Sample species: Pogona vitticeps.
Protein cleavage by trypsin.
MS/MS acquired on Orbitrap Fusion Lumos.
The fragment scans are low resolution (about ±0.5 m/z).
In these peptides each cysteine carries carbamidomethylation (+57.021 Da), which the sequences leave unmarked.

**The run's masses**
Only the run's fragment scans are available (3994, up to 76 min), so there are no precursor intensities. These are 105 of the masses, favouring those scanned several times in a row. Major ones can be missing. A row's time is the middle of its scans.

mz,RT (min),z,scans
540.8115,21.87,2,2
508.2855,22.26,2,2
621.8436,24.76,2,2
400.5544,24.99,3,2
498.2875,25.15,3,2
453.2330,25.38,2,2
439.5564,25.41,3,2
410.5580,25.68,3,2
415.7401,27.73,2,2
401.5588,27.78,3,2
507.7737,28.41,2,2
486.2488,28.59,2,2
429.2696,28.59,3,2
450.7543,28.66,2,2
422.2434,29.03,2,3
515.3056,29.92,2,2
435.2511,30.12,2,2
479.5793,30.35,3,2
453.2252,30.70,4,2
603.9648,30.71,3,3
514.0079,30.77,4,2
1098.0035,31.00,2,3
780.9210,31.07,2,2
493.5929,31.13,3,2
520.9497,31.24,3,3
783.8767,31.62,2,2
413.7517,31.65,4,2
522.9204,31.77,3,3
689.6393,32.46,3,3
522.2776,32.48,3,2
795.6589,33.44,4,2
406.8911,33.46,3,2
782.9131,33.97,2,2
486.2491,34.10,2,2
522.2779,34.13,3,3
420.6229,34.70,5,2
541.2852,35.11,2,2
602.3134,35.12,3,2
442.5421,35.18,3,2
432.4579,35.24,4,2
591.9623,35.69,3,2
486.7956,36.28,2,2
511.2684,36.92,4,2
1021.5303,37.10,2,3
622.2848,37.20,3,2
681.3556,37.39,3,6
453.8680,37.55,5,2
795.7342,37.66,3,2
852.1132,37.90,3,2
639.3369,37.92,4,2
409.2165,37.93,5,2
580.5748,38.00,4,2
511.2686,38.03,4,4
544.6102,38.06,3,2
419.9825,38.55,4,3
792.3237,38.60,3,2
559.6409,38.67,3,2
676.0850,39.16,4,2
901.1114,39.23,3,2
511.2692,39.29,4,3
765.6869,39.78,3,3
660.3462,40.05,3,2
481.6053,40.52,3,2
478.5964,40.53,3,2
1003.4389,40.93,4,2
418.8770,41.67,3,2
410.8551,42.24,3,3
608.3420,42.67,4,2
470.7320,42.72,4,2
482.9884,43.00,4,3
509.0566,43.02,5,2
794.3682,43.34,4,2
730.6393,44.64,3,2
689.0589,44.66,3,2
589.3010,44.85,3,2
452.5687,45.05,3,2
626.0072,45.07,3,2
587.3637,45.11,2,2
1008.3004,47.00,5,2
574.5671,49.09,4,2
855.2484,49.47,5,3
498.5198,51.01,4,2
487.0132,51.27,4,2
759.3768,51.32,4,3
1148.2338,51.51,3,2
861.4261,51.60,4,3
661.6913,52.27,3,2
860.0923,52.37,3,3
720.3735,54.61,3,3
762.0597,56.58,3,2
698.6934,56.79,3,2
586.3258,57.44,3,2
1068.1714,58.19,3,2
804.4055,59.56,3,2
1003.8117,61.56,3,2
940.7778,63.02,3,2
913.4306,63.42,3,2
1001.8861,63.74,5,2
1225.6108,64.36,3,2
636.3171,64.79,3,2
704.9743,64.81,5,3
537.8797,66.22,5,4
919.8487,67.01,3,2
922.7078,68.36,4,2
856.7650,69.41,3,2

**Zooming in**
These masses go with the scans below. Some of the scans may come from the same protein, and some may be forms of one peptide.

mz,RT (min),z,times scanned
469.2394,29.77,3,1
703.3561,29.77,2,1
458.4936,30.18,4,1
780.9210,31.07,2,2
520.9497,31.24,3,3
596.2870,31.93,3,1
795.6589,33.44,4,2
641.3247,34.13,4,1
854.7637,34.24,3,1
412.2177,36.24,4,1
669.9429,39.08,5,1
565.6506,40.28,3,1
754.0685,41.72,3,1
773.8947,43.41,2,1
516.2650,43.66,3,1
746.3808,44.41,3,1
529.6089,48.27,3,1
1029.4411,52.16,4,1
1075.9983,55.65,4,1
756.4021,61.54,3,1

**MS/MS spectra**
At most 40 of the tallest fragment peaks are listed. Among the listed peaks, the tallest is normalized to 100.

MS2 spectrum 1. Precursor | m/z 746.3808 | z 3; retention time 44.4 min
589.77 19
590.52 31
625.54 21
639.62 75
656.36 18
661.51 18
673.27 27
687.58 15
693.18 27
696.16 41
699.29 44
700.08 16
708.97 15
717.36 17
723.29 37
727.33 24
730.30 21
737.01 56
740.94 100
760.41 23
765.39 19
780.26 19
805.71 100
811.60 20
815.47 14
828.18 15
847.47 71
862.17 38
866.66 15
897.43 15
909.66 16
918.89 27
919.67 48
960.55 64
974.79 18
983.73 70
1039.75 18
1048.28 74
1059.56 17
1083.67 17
Proposed peptides: {"AAEENIHQREVISVDRSGGGL": "99%"}
From: Glycerol-3-phosphate dehydrogenase (GPD2, A0A6J0UFA7)
Marked peaks:
m/z 661.51: y7
m/z 760.41: y8
m/z 847.47: y9
m/z 960.55: y10
m/z 1059.56: y11
m/z 673.27: y13++
m/z 737.01: y14++
m/z 805.71: y15++
m/z 862.17: y16++
m/z 918.89: y17++
m/z 983.73: y18++
m/z 656.36: y18+++
m/z 1048.28: y19++
m/z 699.29: y19+++
m/z 1083.67: y20++
m/z 765.39: b7
m/z 589.77: b10++
m/z 639.62: b11++
m/z 696.16: b12++

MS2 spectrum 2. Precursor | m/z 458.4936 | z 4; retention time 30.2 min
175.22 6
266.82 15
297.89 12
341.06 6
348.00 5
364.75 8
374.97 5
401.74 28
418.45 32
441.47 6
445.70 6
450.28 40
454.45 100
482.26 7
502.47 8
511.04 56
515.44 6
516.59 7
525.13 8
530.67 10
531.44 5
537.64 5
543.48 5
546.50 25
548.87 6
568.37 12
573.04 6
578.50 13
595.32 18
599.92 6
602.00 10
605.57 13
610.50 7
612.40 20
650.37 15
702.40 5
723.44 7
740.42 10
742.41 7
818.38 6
Proposed peptides: {"KEFVHVAPSPDTYRGK": "95%"}
From: Ethanolamine-phosphate phospho-lyase (ETNPPL, A0A6J0UYW0)
Marked peaks:
m/z 511.04: y9++
m/z 546.50: y10++
m/z 364.75: y10+++
m/z 568.37: y15+++
m/z 740.42: b6
m/z 818.38: y7-H2O
m/z 723.44: b6-NH3
m/z 595.32: b11-H2O++

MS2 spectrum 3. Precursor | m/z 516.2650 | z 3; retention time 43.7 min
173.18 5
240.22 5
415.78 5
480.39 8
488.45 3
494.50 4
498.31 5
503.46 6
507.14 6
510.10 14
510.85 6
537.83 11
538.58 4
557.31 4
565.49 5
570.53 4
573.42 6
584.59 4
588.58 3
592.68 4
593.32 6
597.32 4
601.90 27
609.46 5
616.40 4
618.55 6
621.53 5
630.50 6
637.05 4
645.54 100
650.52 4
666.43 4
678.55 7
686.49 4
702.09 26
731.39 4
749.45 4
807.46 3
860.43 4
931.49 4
Proposed peptides: {"GSLSQDEVRAESIR": "99%"}
From: Synapsin-1 (SYN1, A0A6J0TY68)
Marked peaks:
m/z 731.39: y6
m/z 415.78: y7++
m/z 480.39: y8++
m/z 537.83: y9++
m/z 601.90: y10++
m/z 645.54: y11++
m/z 702.09: y12++
m/z 630.50: b12++
m/z 557.31: y5-H2O
m/z 240.22: b3-H2O
m/z 510.10: p-H2O+++

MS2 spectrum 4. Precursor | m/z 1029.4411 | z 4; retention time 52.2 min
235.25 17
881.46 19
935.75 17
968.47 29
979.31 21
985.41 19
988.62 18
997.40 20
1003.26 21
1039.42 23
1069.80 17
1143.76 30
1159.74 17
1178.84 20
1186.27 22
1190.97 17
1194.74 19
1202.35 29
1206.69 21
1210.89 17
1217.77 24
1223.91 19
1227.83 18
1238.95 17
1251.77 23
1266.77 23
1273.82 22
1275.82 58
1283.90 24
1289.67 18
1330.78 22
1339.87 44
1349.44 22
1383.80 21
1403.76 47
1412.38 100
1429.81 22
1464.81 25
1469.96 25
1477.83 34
Proposed peptides: {"TGQCIQSFETHESDVNSVRYYPSGDAFASGSDDATCR": "90%"}
From: Guanine nucleotide-binding protein subunit beta-5 (GNB5, A0ABM5EXU8)
Marked peaks:
m/z 881.46: y8
m/z 968.47: y9
m/z 1039.42: y10
m/z 1349.44: y25++
m/z 988.62: y27+++
m/z 1223.91: y33+++
m/z 1289.67: b11
m/z 1251.77: b21++
m/z 1477.83: a13
m/z 1186.27: y32+++ or y11
m/z 1429.81: b25++ or y14

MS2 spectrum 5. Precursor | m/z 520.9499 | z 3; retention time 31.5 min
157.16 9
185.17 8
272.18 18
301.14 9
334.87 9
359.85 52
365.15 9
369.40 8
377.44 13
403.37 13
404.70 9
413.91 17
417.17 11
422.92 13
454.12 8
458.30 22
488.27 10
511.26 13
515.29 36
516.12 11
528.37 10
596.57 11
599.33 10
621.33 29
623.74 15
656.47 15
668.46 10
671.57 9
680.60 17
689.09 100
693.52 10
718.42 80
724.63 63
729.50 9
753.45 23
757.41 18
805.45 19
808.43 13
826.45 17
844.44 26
Proposed peptides: {"LAGQRQPGPGAQQPR": "99%"}
From: Synapsin-1 (SYN1, A0A6J0TY68)
Marked peaks:
m/z 272.18: y2
m/z 528.37: y4
m/z 599.33: y5
m/z 656.47: y6
m/z 753.45: y7
m/z 377.44: y7++
m/z 596.57: y11++
m/z 689.09: y13++
m/z 724.63: y14++
m/z 185.17: b2
m/z 808.43: b8
m/z 404.70: b8++
m/z 511.26: y4-NH3
m/z 157.16: a2 or y1-H2O
m/z 515.29: p-H2O+++

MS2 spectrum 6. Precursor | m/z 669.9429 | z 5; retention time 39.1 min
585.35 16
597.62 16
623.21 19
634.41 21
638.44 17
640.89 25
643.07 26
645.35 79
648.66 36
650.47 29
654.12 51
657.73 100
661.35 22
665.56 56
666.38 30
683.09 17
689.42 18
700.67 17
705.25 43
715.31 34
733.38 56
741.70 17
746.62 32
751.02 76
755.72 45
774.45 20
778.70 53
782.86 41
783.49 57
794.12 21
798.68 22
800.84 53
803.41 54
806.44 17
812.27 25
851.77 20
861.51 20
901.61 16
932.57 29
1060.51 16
Proposed peptides: {"M[Oxidation]AQAIPRTPVPSPVRSASGQHTQAQSAQSGQR": "55%", "none of these": "45%"}
From: Synapsin-1 (SYN1, A0A6J0TY68), if the peptide is right
Marked peaks:
m/z 733.38: y7
m/z 861.51: y8
m/z 932.57: y9
m/z 1060.51: y10

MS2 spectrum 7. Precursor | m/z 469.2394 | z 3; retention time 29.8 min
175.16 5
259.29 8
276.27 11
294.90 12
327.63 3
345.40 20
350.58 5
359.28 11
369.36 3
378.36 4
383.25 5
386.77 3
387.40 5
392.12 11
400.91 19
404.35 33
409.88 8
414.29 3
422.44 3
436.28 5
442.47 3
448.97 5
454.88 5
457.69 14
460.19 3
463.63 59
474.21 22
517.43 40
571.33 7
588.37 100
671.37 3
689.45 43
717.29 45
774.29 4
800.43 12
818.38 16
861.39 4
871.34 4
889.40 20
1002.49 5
Proposed peptides: {"RSDDNETALKTR": "99%"}
From: Adenylate kinase 2, mitochondrial (AK2, A0A6J0U8C5)
Marked peaks:
m/z 175.16: y1
m/z 276.27: y2
m/z 404.35: y3
m/z 517.43: y4
m/z 259.29: y4++
m/z 689.45: y6
m/z 345.40: y6++
m/z 474.21: b4
m/z 717.29: b6
m/z 818.38: b7
m/z 889.40: b8
m/z 1002.49: b9
m/z 457.69: y8-H2O++
m/z 871.34: b8-H2O
m/z 436.28: b8-H2O++
m/z 294.90: b5++ or y5++
m/z 359.28: b3 or b6++
m/z 400.91: b7-H2O++ or y7-H2O++
m/z 588.37: y5 or b5
m/z 800.43: b7-H2O or y7-H2O
m/z 463.63: p-H2O+++

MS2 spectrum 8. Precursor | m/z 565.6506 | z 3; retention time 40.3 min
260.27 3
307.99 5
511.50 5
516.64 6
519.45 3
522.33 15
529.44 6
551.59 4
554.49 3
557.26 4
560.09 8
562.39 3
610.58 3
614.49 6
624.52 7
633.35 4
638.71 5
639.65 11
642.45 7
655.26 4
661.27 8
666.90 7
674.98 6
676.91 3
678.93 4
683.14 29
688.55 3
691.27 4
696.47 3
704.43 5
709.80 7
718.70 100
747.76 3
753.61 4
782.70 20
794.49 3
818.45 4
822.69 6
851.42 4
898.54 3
Proposed peptides: no confident match

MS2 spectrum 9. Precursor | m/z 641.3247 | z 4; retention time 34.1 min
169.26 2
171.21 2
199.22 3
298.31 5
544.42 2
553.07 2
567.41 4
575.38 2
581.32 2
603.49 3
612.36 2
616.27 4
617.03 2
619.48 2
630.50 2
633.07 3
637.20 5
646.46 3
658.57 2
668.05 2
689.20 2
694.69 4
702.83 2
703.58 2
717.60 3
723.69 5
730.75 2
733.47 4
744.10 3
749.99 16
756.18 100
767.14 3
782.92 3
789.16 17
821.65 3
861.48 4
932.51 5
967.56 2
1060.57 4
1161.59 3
Proposed peptides: {"TPVPSPVRSASGQHTQAQSAQSGQR": "99%"}
From: Synapsin-1 (SYN1, A0A6J0TY68)
Marked peaks:
m/z 575.38: y5
m/z 646.46: y6
m/z 733.47: y7
m/z 861.48: y8
m/z 932.51: y9
m/z 1060.57: y10
m/z 1161.59: y11
m/z 821.65: y16++
m/z 756.18: y22+++
m/z 789.16: y23+++
m/z 199.22: b2
m/z 298.31: b3
m/z 633.07: b13++
m/z 749.99: y22-H2O+++

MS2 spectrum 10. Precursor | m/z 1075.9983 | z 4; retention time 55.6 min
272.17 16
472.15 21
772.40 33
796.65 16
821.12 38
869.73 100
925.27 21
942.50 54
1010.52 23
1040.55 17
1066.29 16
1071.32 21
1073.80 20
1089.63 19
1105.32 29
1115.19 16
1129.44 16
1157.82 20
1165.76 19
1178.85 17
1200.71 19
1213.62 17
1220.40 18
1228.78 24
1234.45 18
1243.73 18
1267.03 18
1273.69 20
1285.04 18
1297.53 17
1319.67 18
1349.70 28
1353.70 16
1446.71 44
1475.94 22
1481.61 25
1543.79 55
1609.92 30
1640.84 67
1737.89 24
Proposed peptides: {"AAEAAASAYYNPGNPHNVYMPMDQPPPPPYFPPEDKKTQ": "90%"}
From: WW domain-binding protein 2 isoform X2 (WBP2, A0A6J0UNA0)
Marked peaks:
m/z 942.50: y8
m/z 1089.63: y9
m/z 1349.70: y11
m/z 1446.71: y12
m/z 1543.79: y13
m/z 772.40: y13++
m/z 1640.84: y14
m/z 821.12: y14++
m/z 1737.89: y15
m/z 869.73: y15++
m/z 1105.32: y19++
m/z 1475.94: y25++
m/z 1609.92: y28++
m/z 1073.80: y28+++
m/z 272.17: b3
m/z 1273.69: b24-H2O++
m/z 1220.40: y31+++ or b13-NH3

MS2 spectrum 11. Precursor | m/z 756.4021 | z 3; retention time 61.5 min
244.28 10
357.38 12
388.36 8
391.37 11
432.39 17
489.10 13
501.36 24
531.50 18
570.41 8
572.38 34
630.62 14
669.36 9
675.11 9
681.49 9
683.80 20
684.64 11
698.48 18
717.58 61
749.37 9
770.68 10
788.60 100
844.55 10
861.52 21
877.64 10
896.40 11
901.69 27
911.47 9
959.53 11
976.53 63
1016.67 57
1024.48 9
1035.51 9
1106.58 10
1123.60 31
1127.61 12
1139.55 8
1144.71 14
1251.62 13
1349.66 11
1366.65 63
Proposed peptides: {"VKVENQYDFQDIASVVALTK": "99%"}
From: Synapsin-1 (SYN1, A0A6J0TY68)
Marked peaks:
m/z 432.39: y4
m/z 531.50: y5
m/z 630.62: y6
m/z 717.58: y7
m/z 788.60: y8
m/z 901.69: y9
m/z 1016.67: y10
m/z 1144.71: y11
m/z 572.38: y11++
m/z 570.41: b5
m/z 698.48: b6
m/z 861.52: b7
m/z 976.53: b8
m/z 489.10: b8++
m/z 1123.60: b9
m/z 1251.62: b10
m/z 1366.65: b11
m/z 683.80: b11++
m/z 681.49: b6-NH3
m/z 844.55: b7-NH3
m/z 959.53: b8-NH3
m/z 1106.58: b9-NH3
m/z 1349.66: b11-NH3
m/z 675.11: b11-H2O++

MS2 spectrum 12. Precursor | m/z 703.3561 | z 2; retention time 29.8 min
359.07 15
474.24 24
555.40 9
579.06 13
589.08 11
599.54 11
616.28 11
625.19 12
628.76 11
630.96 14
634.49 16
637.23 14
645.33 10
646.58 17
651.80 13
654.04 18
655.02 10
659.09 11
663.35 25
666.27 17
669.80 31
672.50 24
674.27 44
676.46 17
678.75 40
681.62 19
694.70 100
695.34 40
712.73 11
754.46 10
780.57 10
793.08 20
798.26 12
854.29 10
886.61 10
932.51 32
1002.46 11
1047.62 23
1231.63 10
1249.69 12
Proposed peptides: {"RSDDNETALKTR": "90%"}
From: Adenylate kinase 2, mitochondrial (AK2, A0A6J0U8C5)
Marked peaks:
m/z 932.51: y8
m/z 1047.62: y9
m/z 1249.69: y11
m/z 474.24: b4
m/z 1002.46: b9
m/z 1231.63: b11
m/z 694.70: p-H2O++

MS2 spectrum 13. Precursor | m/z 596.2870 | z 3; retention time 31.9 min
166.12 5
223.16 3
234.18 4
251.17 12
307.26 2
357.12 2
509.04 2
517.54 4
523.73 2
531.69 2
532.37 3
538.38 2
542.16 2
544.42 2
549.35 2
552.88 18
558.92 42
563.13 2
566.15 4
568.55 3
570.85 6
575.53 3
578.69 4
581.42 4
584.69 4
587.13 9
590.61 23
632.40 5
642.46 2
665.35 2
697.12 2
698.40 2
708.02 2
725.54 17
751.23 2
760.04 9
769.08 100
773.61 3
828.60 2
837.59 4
Proposed peptides: {"IHSGETEYQEPNRAR": "99%"}
From: receptor protein-tyrosine kinase (DDR1, A0A6J0VA85)
Marked peaks:
m/z 517.54: y8++
m/z 632.40: y10++
m/z 725.54: y12++
m/z 769.08: y13++
m/z 837.59: y14++
m/z 558.92: y14+++
m/z 251.17: b2
m/z 760.04: y13-H2O++
m/z 552.88: y14-H2O+++
m/z 223.16: a2
m/z 590.61: p-H2O+++

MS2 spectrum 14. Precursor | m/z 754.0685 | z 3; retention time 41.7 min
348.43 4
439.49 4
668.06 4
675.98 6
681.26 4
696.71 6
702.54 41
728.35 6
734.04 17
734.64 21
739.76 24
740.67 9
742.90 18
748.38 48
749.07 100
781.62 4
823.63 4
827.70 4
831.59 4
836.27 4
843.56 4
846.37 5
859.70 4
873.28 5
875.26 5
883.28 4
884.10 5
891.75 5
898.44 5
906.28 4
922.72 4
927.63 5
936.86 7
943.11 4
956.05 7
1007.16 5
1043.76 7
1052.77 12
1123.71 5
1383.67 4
Proposed peptides: unidentified

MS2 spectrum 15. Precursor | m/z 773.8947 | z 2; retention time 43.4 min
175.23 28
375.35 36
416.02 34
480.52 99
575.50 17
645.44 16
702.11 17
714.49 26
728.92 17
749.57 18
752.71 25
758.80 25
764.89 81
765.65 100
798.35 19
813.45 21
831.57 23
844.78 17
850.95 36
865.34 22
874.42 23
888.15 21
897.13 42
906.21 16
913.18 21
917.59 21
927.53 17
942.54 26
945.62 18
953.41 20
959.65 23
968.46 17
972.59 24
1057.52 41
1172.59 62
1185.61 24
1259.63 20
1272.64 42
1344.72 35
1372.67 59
The same neutral mass as scan 3, in a different charge state and at about the same time. Shared peaks include that scan's y7++, y8++, y11++ and y12++.
Proposed peptides: {"GSLSQDEVRAESIR": "99%"}
From: Synapsin-1 (SYN1, A0A6J0TY68)
Marked peaks:
m/z 175.23: y1
m/z 375.35: y3
m/z 575.50: y5
m/z 416.02: y7++
m/z 959.65: y8
m/z 480.52: y8++
m/z 645.44: y11++
m/z 702.11: y12++
m/z 972.59: b9
m/z 1172.59: b11
m/z 1259.63: b12
m/z 1372.67: b13
m/z 714.49: y6-NH3
m/z 942.54: y8-NH3
m/z 1185.61: y10-NH3
m/z 764.89: p-H2O++

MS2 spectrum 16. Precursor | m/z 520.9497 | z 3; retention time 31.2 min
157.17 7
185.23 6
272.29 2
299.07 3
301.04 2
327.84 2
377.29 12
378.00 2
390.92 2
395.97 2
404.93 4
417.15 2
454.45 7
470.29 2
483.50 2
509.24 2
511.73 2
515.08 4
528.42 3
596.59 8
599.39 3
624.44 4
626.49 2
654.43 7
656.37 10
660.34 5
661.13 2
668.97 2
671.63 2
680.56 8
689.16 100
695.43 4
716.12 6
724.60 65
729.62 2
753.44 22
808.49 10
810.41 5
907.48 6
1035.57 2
The same precursor as scan 5 and at about the same time. The peaks in common include scan 5's y4, y5, y6, y7, y7++, y11++, y13++ and y14++.
Proposed peptides: {"LAGQRQPGPGAQQPR": "99%"}
From: Synapsin-1 (SYN1, A0A6J0TY68)
Marked peaks:
m/z 272.29: y2
m/z 528.42: y4
m/z 599.39: y5
m/z 656.37: y6
m/z 753.44: y7
m/z 377.29: y7++
m/z 810.41: y8
m/z 907.48: y9
m/z 454.45: y9++
m/z 1035.57: y10
m/z 596.59: y11++
m/z 660.34: y12++
m/z 689.16: y13++
m/z 724.60: y14++
m/z 185.23: b2
m/z 654.43: b6
m/z 327.84: b6++
m/z 808.49: b8
m/z 404.93: b8++
m/z 680.56: y13-NH3++
m/z 515.08: p-H2O+++

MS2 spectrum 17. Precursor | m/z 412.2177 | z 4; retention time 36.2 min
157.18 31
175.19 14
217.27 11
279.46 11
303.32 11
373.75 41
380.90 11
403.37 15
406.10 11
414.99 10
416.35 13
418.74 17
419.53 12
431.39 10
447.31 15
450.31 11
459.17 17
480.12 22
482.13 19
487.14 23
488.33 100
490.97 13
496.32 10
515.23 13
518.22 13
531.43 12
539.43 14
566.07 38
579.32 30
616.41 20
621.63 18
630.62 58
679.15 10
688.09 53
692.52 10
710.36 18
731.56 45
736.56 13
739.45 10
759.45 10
Proposed peptides: {"ALSDETREKEALQR": "99%"}
From: Rootletin isoform X1 (CROCC, A0ABM5EJZ7)
Marked peaks:
m/z 175.19: y1
m/z 303.32: y2
m/z 416.35: y3
m/z 616.41: y5
m/z 566.07: y9++
m/z 630.62: y10++
m/z 688.09: y11++
m/z 459.17: y11+++
m/z 731.56: y12++
m/z 736.56: b13++
m/z 157.18: a2 or y1-H2O
m/z 488.33: y12+++ or a5

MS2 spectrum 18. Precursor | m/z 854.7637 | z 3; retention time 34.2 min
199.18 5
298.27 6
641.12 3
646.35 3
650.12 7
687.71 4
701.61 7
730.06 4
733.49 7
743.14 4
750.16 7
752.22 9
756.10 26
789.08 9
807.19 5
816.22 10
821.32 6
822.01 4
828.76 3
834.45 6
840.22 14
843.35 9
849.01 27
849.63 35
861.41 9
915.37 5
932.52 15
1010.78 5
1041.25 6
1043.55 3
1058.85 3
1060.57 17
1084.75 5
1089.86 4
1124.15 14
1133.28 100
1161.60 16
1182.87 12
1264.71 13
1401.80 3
Same neutral mass as scan 9, at another charge and at about the same time. Shared peaks include that scan's b3, y6, y8, y9, y10, y11, y22+++ and y23+++.
Proposed peptides: {"TPVPSPVRSASGQHTQAQSAQSGQR": "99%"}
From: Synapsin-1 (SYN1, A0A6J0TY68)
Marked peaks:
m/z 646.35: y6
m/z 861.41: y8
m/z 932.52: y9
m/z 1060.57: y10
m/z 1161.60: y11
m/z 650.12: y12++
m/z 1041.25: y20++
m/z 1084.75: y21++
m/z 1133.28: y22++
m/z 756.10: y22+++
m/z 1182.87: y23++
m/z 789.08: y23+++
m/z 199.18: b2
m/z 298.27: b3
m/z 834.45: b8
m/z 1264.71: b13
m/z 1401.80: b14
m/z 701.61: b14++
m/z 752.22: b15++
m/z 816.22: b16++
m/z 1058.85: b21++
m/z 1043.55: y10-NH3
m/z 1124.15: y22-H2O++
m/z 807.19: b16-H2O++
m/z 843.35: y8-H2O or b17-NH3++
m/z 849.01: p-H2O+++

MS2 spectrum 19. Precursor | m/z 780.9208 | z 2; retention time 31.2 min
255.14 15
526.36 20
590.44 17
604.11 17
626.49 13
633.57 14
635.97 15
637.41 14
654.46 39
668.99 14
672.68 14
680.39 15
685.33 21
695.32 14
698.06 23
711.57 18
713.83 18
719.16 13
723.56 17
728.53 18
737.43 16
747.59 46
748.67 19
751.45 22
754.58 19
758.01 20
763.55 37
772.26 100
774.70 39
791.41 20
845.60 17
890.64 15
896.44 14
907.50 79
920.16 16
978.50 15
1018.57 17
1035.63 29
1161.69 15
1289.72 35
Same neutral mass as scan 16, at another charge and at about the same time. The peaks in common include scan 16's b6, y9 and y10.
Proposed peptides: {"LAGQRQPGPGAQQPR": "90%"}
From: Synapsin-1 (SYN1, A0A6J0TY68)
Marked peaks:
m/z 907.50: y9
m/z 1035.63: y10
m/z 526.36: b5
m/z 654.46: b6
m/z 751.45: b7
m/z 1161.69: b12
m/z 1289.72: b13
m/z 255.14: y2-NH3
m/z 1018.57: y10-NH3
m/z 637.41: b6-NH3
m/z 791.41: b8-NH3
m/z 626.49: a6
m/z 772.26: p-H2O++

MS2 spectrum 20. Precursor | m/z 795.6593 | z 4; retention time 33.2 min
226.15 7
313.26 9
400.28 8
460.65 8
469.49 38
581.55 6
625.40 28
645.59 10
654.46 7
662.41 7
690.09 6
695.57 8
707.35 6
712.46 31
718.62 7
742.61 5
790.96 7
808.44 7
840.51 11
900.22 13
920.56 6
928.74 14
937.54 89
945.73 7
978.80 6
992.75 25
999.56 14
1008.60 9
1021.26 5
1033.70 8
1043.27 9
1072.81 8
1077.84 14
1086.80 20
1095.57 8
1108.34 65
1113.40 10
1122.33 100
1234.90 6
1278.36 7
Proposed peptides: {"LAGQRQPGPGAQQPRQQGQTSAPQSPQPQR": "99%"}
From: Synapsin-1 (SYN1, A0A6J0TY68)
Marked peaks:
m/z 400.28: y3
m/z 625.40: y5
m/z 313.26: y5++
m/z 712.46: y6
m/z 840.51: y7
m/z 937.54: y8
m/z 469.49: y8++
m/z 1008.60: y9
m/z 1095.57: y10
m/z 999.56: y28+++
m/z 654.46: b6
m/z 808.44: b8
m/z 1033.70: b11
m/z 581.55: b12++
m/z 645.59: b13++
m/z 900.22: b17++
m/z 928.74: b18++
m/z 992.75: b19++
m/z 1043.27: b20++
m/z 1086.80: b21++
m/z 1122.33: b22++
m/z 1234.90: b24++
m/z 1278.36: b25++
m/z 920.56: y8-NH3
m/z 1077.84: b21-H2O++
m/z 1113.40: b22-H2O++

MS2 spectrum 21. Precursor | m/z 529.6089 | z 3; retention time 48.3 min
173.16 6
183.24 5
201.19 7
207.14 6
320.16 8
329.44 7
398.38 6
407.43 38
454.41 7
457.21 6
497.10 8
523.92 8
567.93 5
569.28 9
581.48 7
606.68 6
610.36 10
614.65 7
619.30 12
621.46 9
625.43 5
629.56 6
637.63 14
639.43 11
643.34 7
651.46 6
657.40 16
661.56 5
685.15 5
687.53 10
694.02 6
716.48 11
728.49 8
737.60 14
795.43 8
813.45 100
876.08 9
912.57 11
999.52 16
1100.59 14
Proposed peptides: {"ISASQTSVPFDHLGK": "99%"}
From: non-specific serine/threonine protein kinase (CSNK1E, A0A6J0T7I5)
Marked peaks:
m/z 454.41: y4
m/z 569.28: y5
m/z 716.48: y6
m/z 813.45: y7
m/z 407.43: y7++
m/z 912.57: y8
m/z 999.52: y9
m/z 1100.59: y10
m/z 694.02: y13++
m/z 737.60: y14++
m/z 201.19: b2
m/z 795.43: y7-H2O
m/z 398.38: y7-H2O++
m/z 728.49: y14-H2O++
m/z 657.40: b7-H2O
m/z 173.16: a2

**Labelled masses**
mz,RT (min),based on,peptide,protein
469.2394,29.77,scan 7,RSDDNETALKTR,AK2
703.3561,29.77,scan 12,RSDDNETALKTR,AK2
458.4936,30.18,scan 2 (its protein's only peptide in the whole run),KEFVHVAPSPDTYRGK,ETNPPL (rests on one peptide)
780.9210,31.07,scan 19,LAGQRQPGPGAQQPR,SYN1
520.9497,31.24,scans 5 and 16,LAGQRQPGPGAQQPR,SYN1
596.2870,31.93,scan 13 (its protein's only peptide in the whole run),IHSGETEYQEPNRAR,DDR1 (rests on one peptide)
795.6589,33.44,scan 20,LAGQRQPGPGAQQPRQQGQTSAPQSPQPQR,SYN1
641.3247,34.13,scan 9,TPVPSPVRSASGQHTQAQSAQSGQR,SYN1
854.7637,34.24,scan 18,TPVPSPVRSASGQHTQAQSAQSGQR,SYN1
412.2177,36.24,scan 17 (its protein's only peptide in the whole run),ALSDETREKEALQR,CROCC (rests on one peptide)
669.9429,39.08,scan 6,M[Oxidation]AQAIPRTPVPSPVRSASGQHTQAQSAQSGQR (uncertain),"SYN1, if the peptide is right"
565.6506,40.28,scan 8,unassigned,-
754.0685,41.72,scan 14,unassigned,-
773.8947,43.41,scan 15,GSLSQDEVRAESIR,SYN1
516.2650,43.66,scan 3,GSLSQDEVRAESIR,SYN1
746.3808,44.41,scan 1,AAEENIHQREVISVDRSGGGL,GPD2
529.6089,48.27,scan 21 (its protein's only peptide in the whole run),ISASQTSVPFDHLGK,CSNK1E (rests on one peptide)
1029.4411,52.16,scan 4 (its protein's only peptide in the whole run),TGQCIQSFETHESDVNSVRYYPSGDAFASGSDDATCR,GNB5 (rests on one peptide)
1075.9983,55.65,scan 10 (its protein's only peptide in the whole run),AAEAAASAYYNPGNPHNVYMPMDQPPPPPYFPPEDKKTQ,WBP2 (rests on one peptide)
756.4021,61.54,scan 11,VKVENQYDFQDIASVVALTK,SYN1

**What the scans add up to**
- Scans 3, 5, 9, 11, 15, 16, 18, 19 and 20: 5 peptides of Synapsin-1 (SYN1, A0A6J0TY68). These scans cover residues 282-301, 423-447, 518-547 and 705-718 of its 730 residues. Scan 6 may belong here too.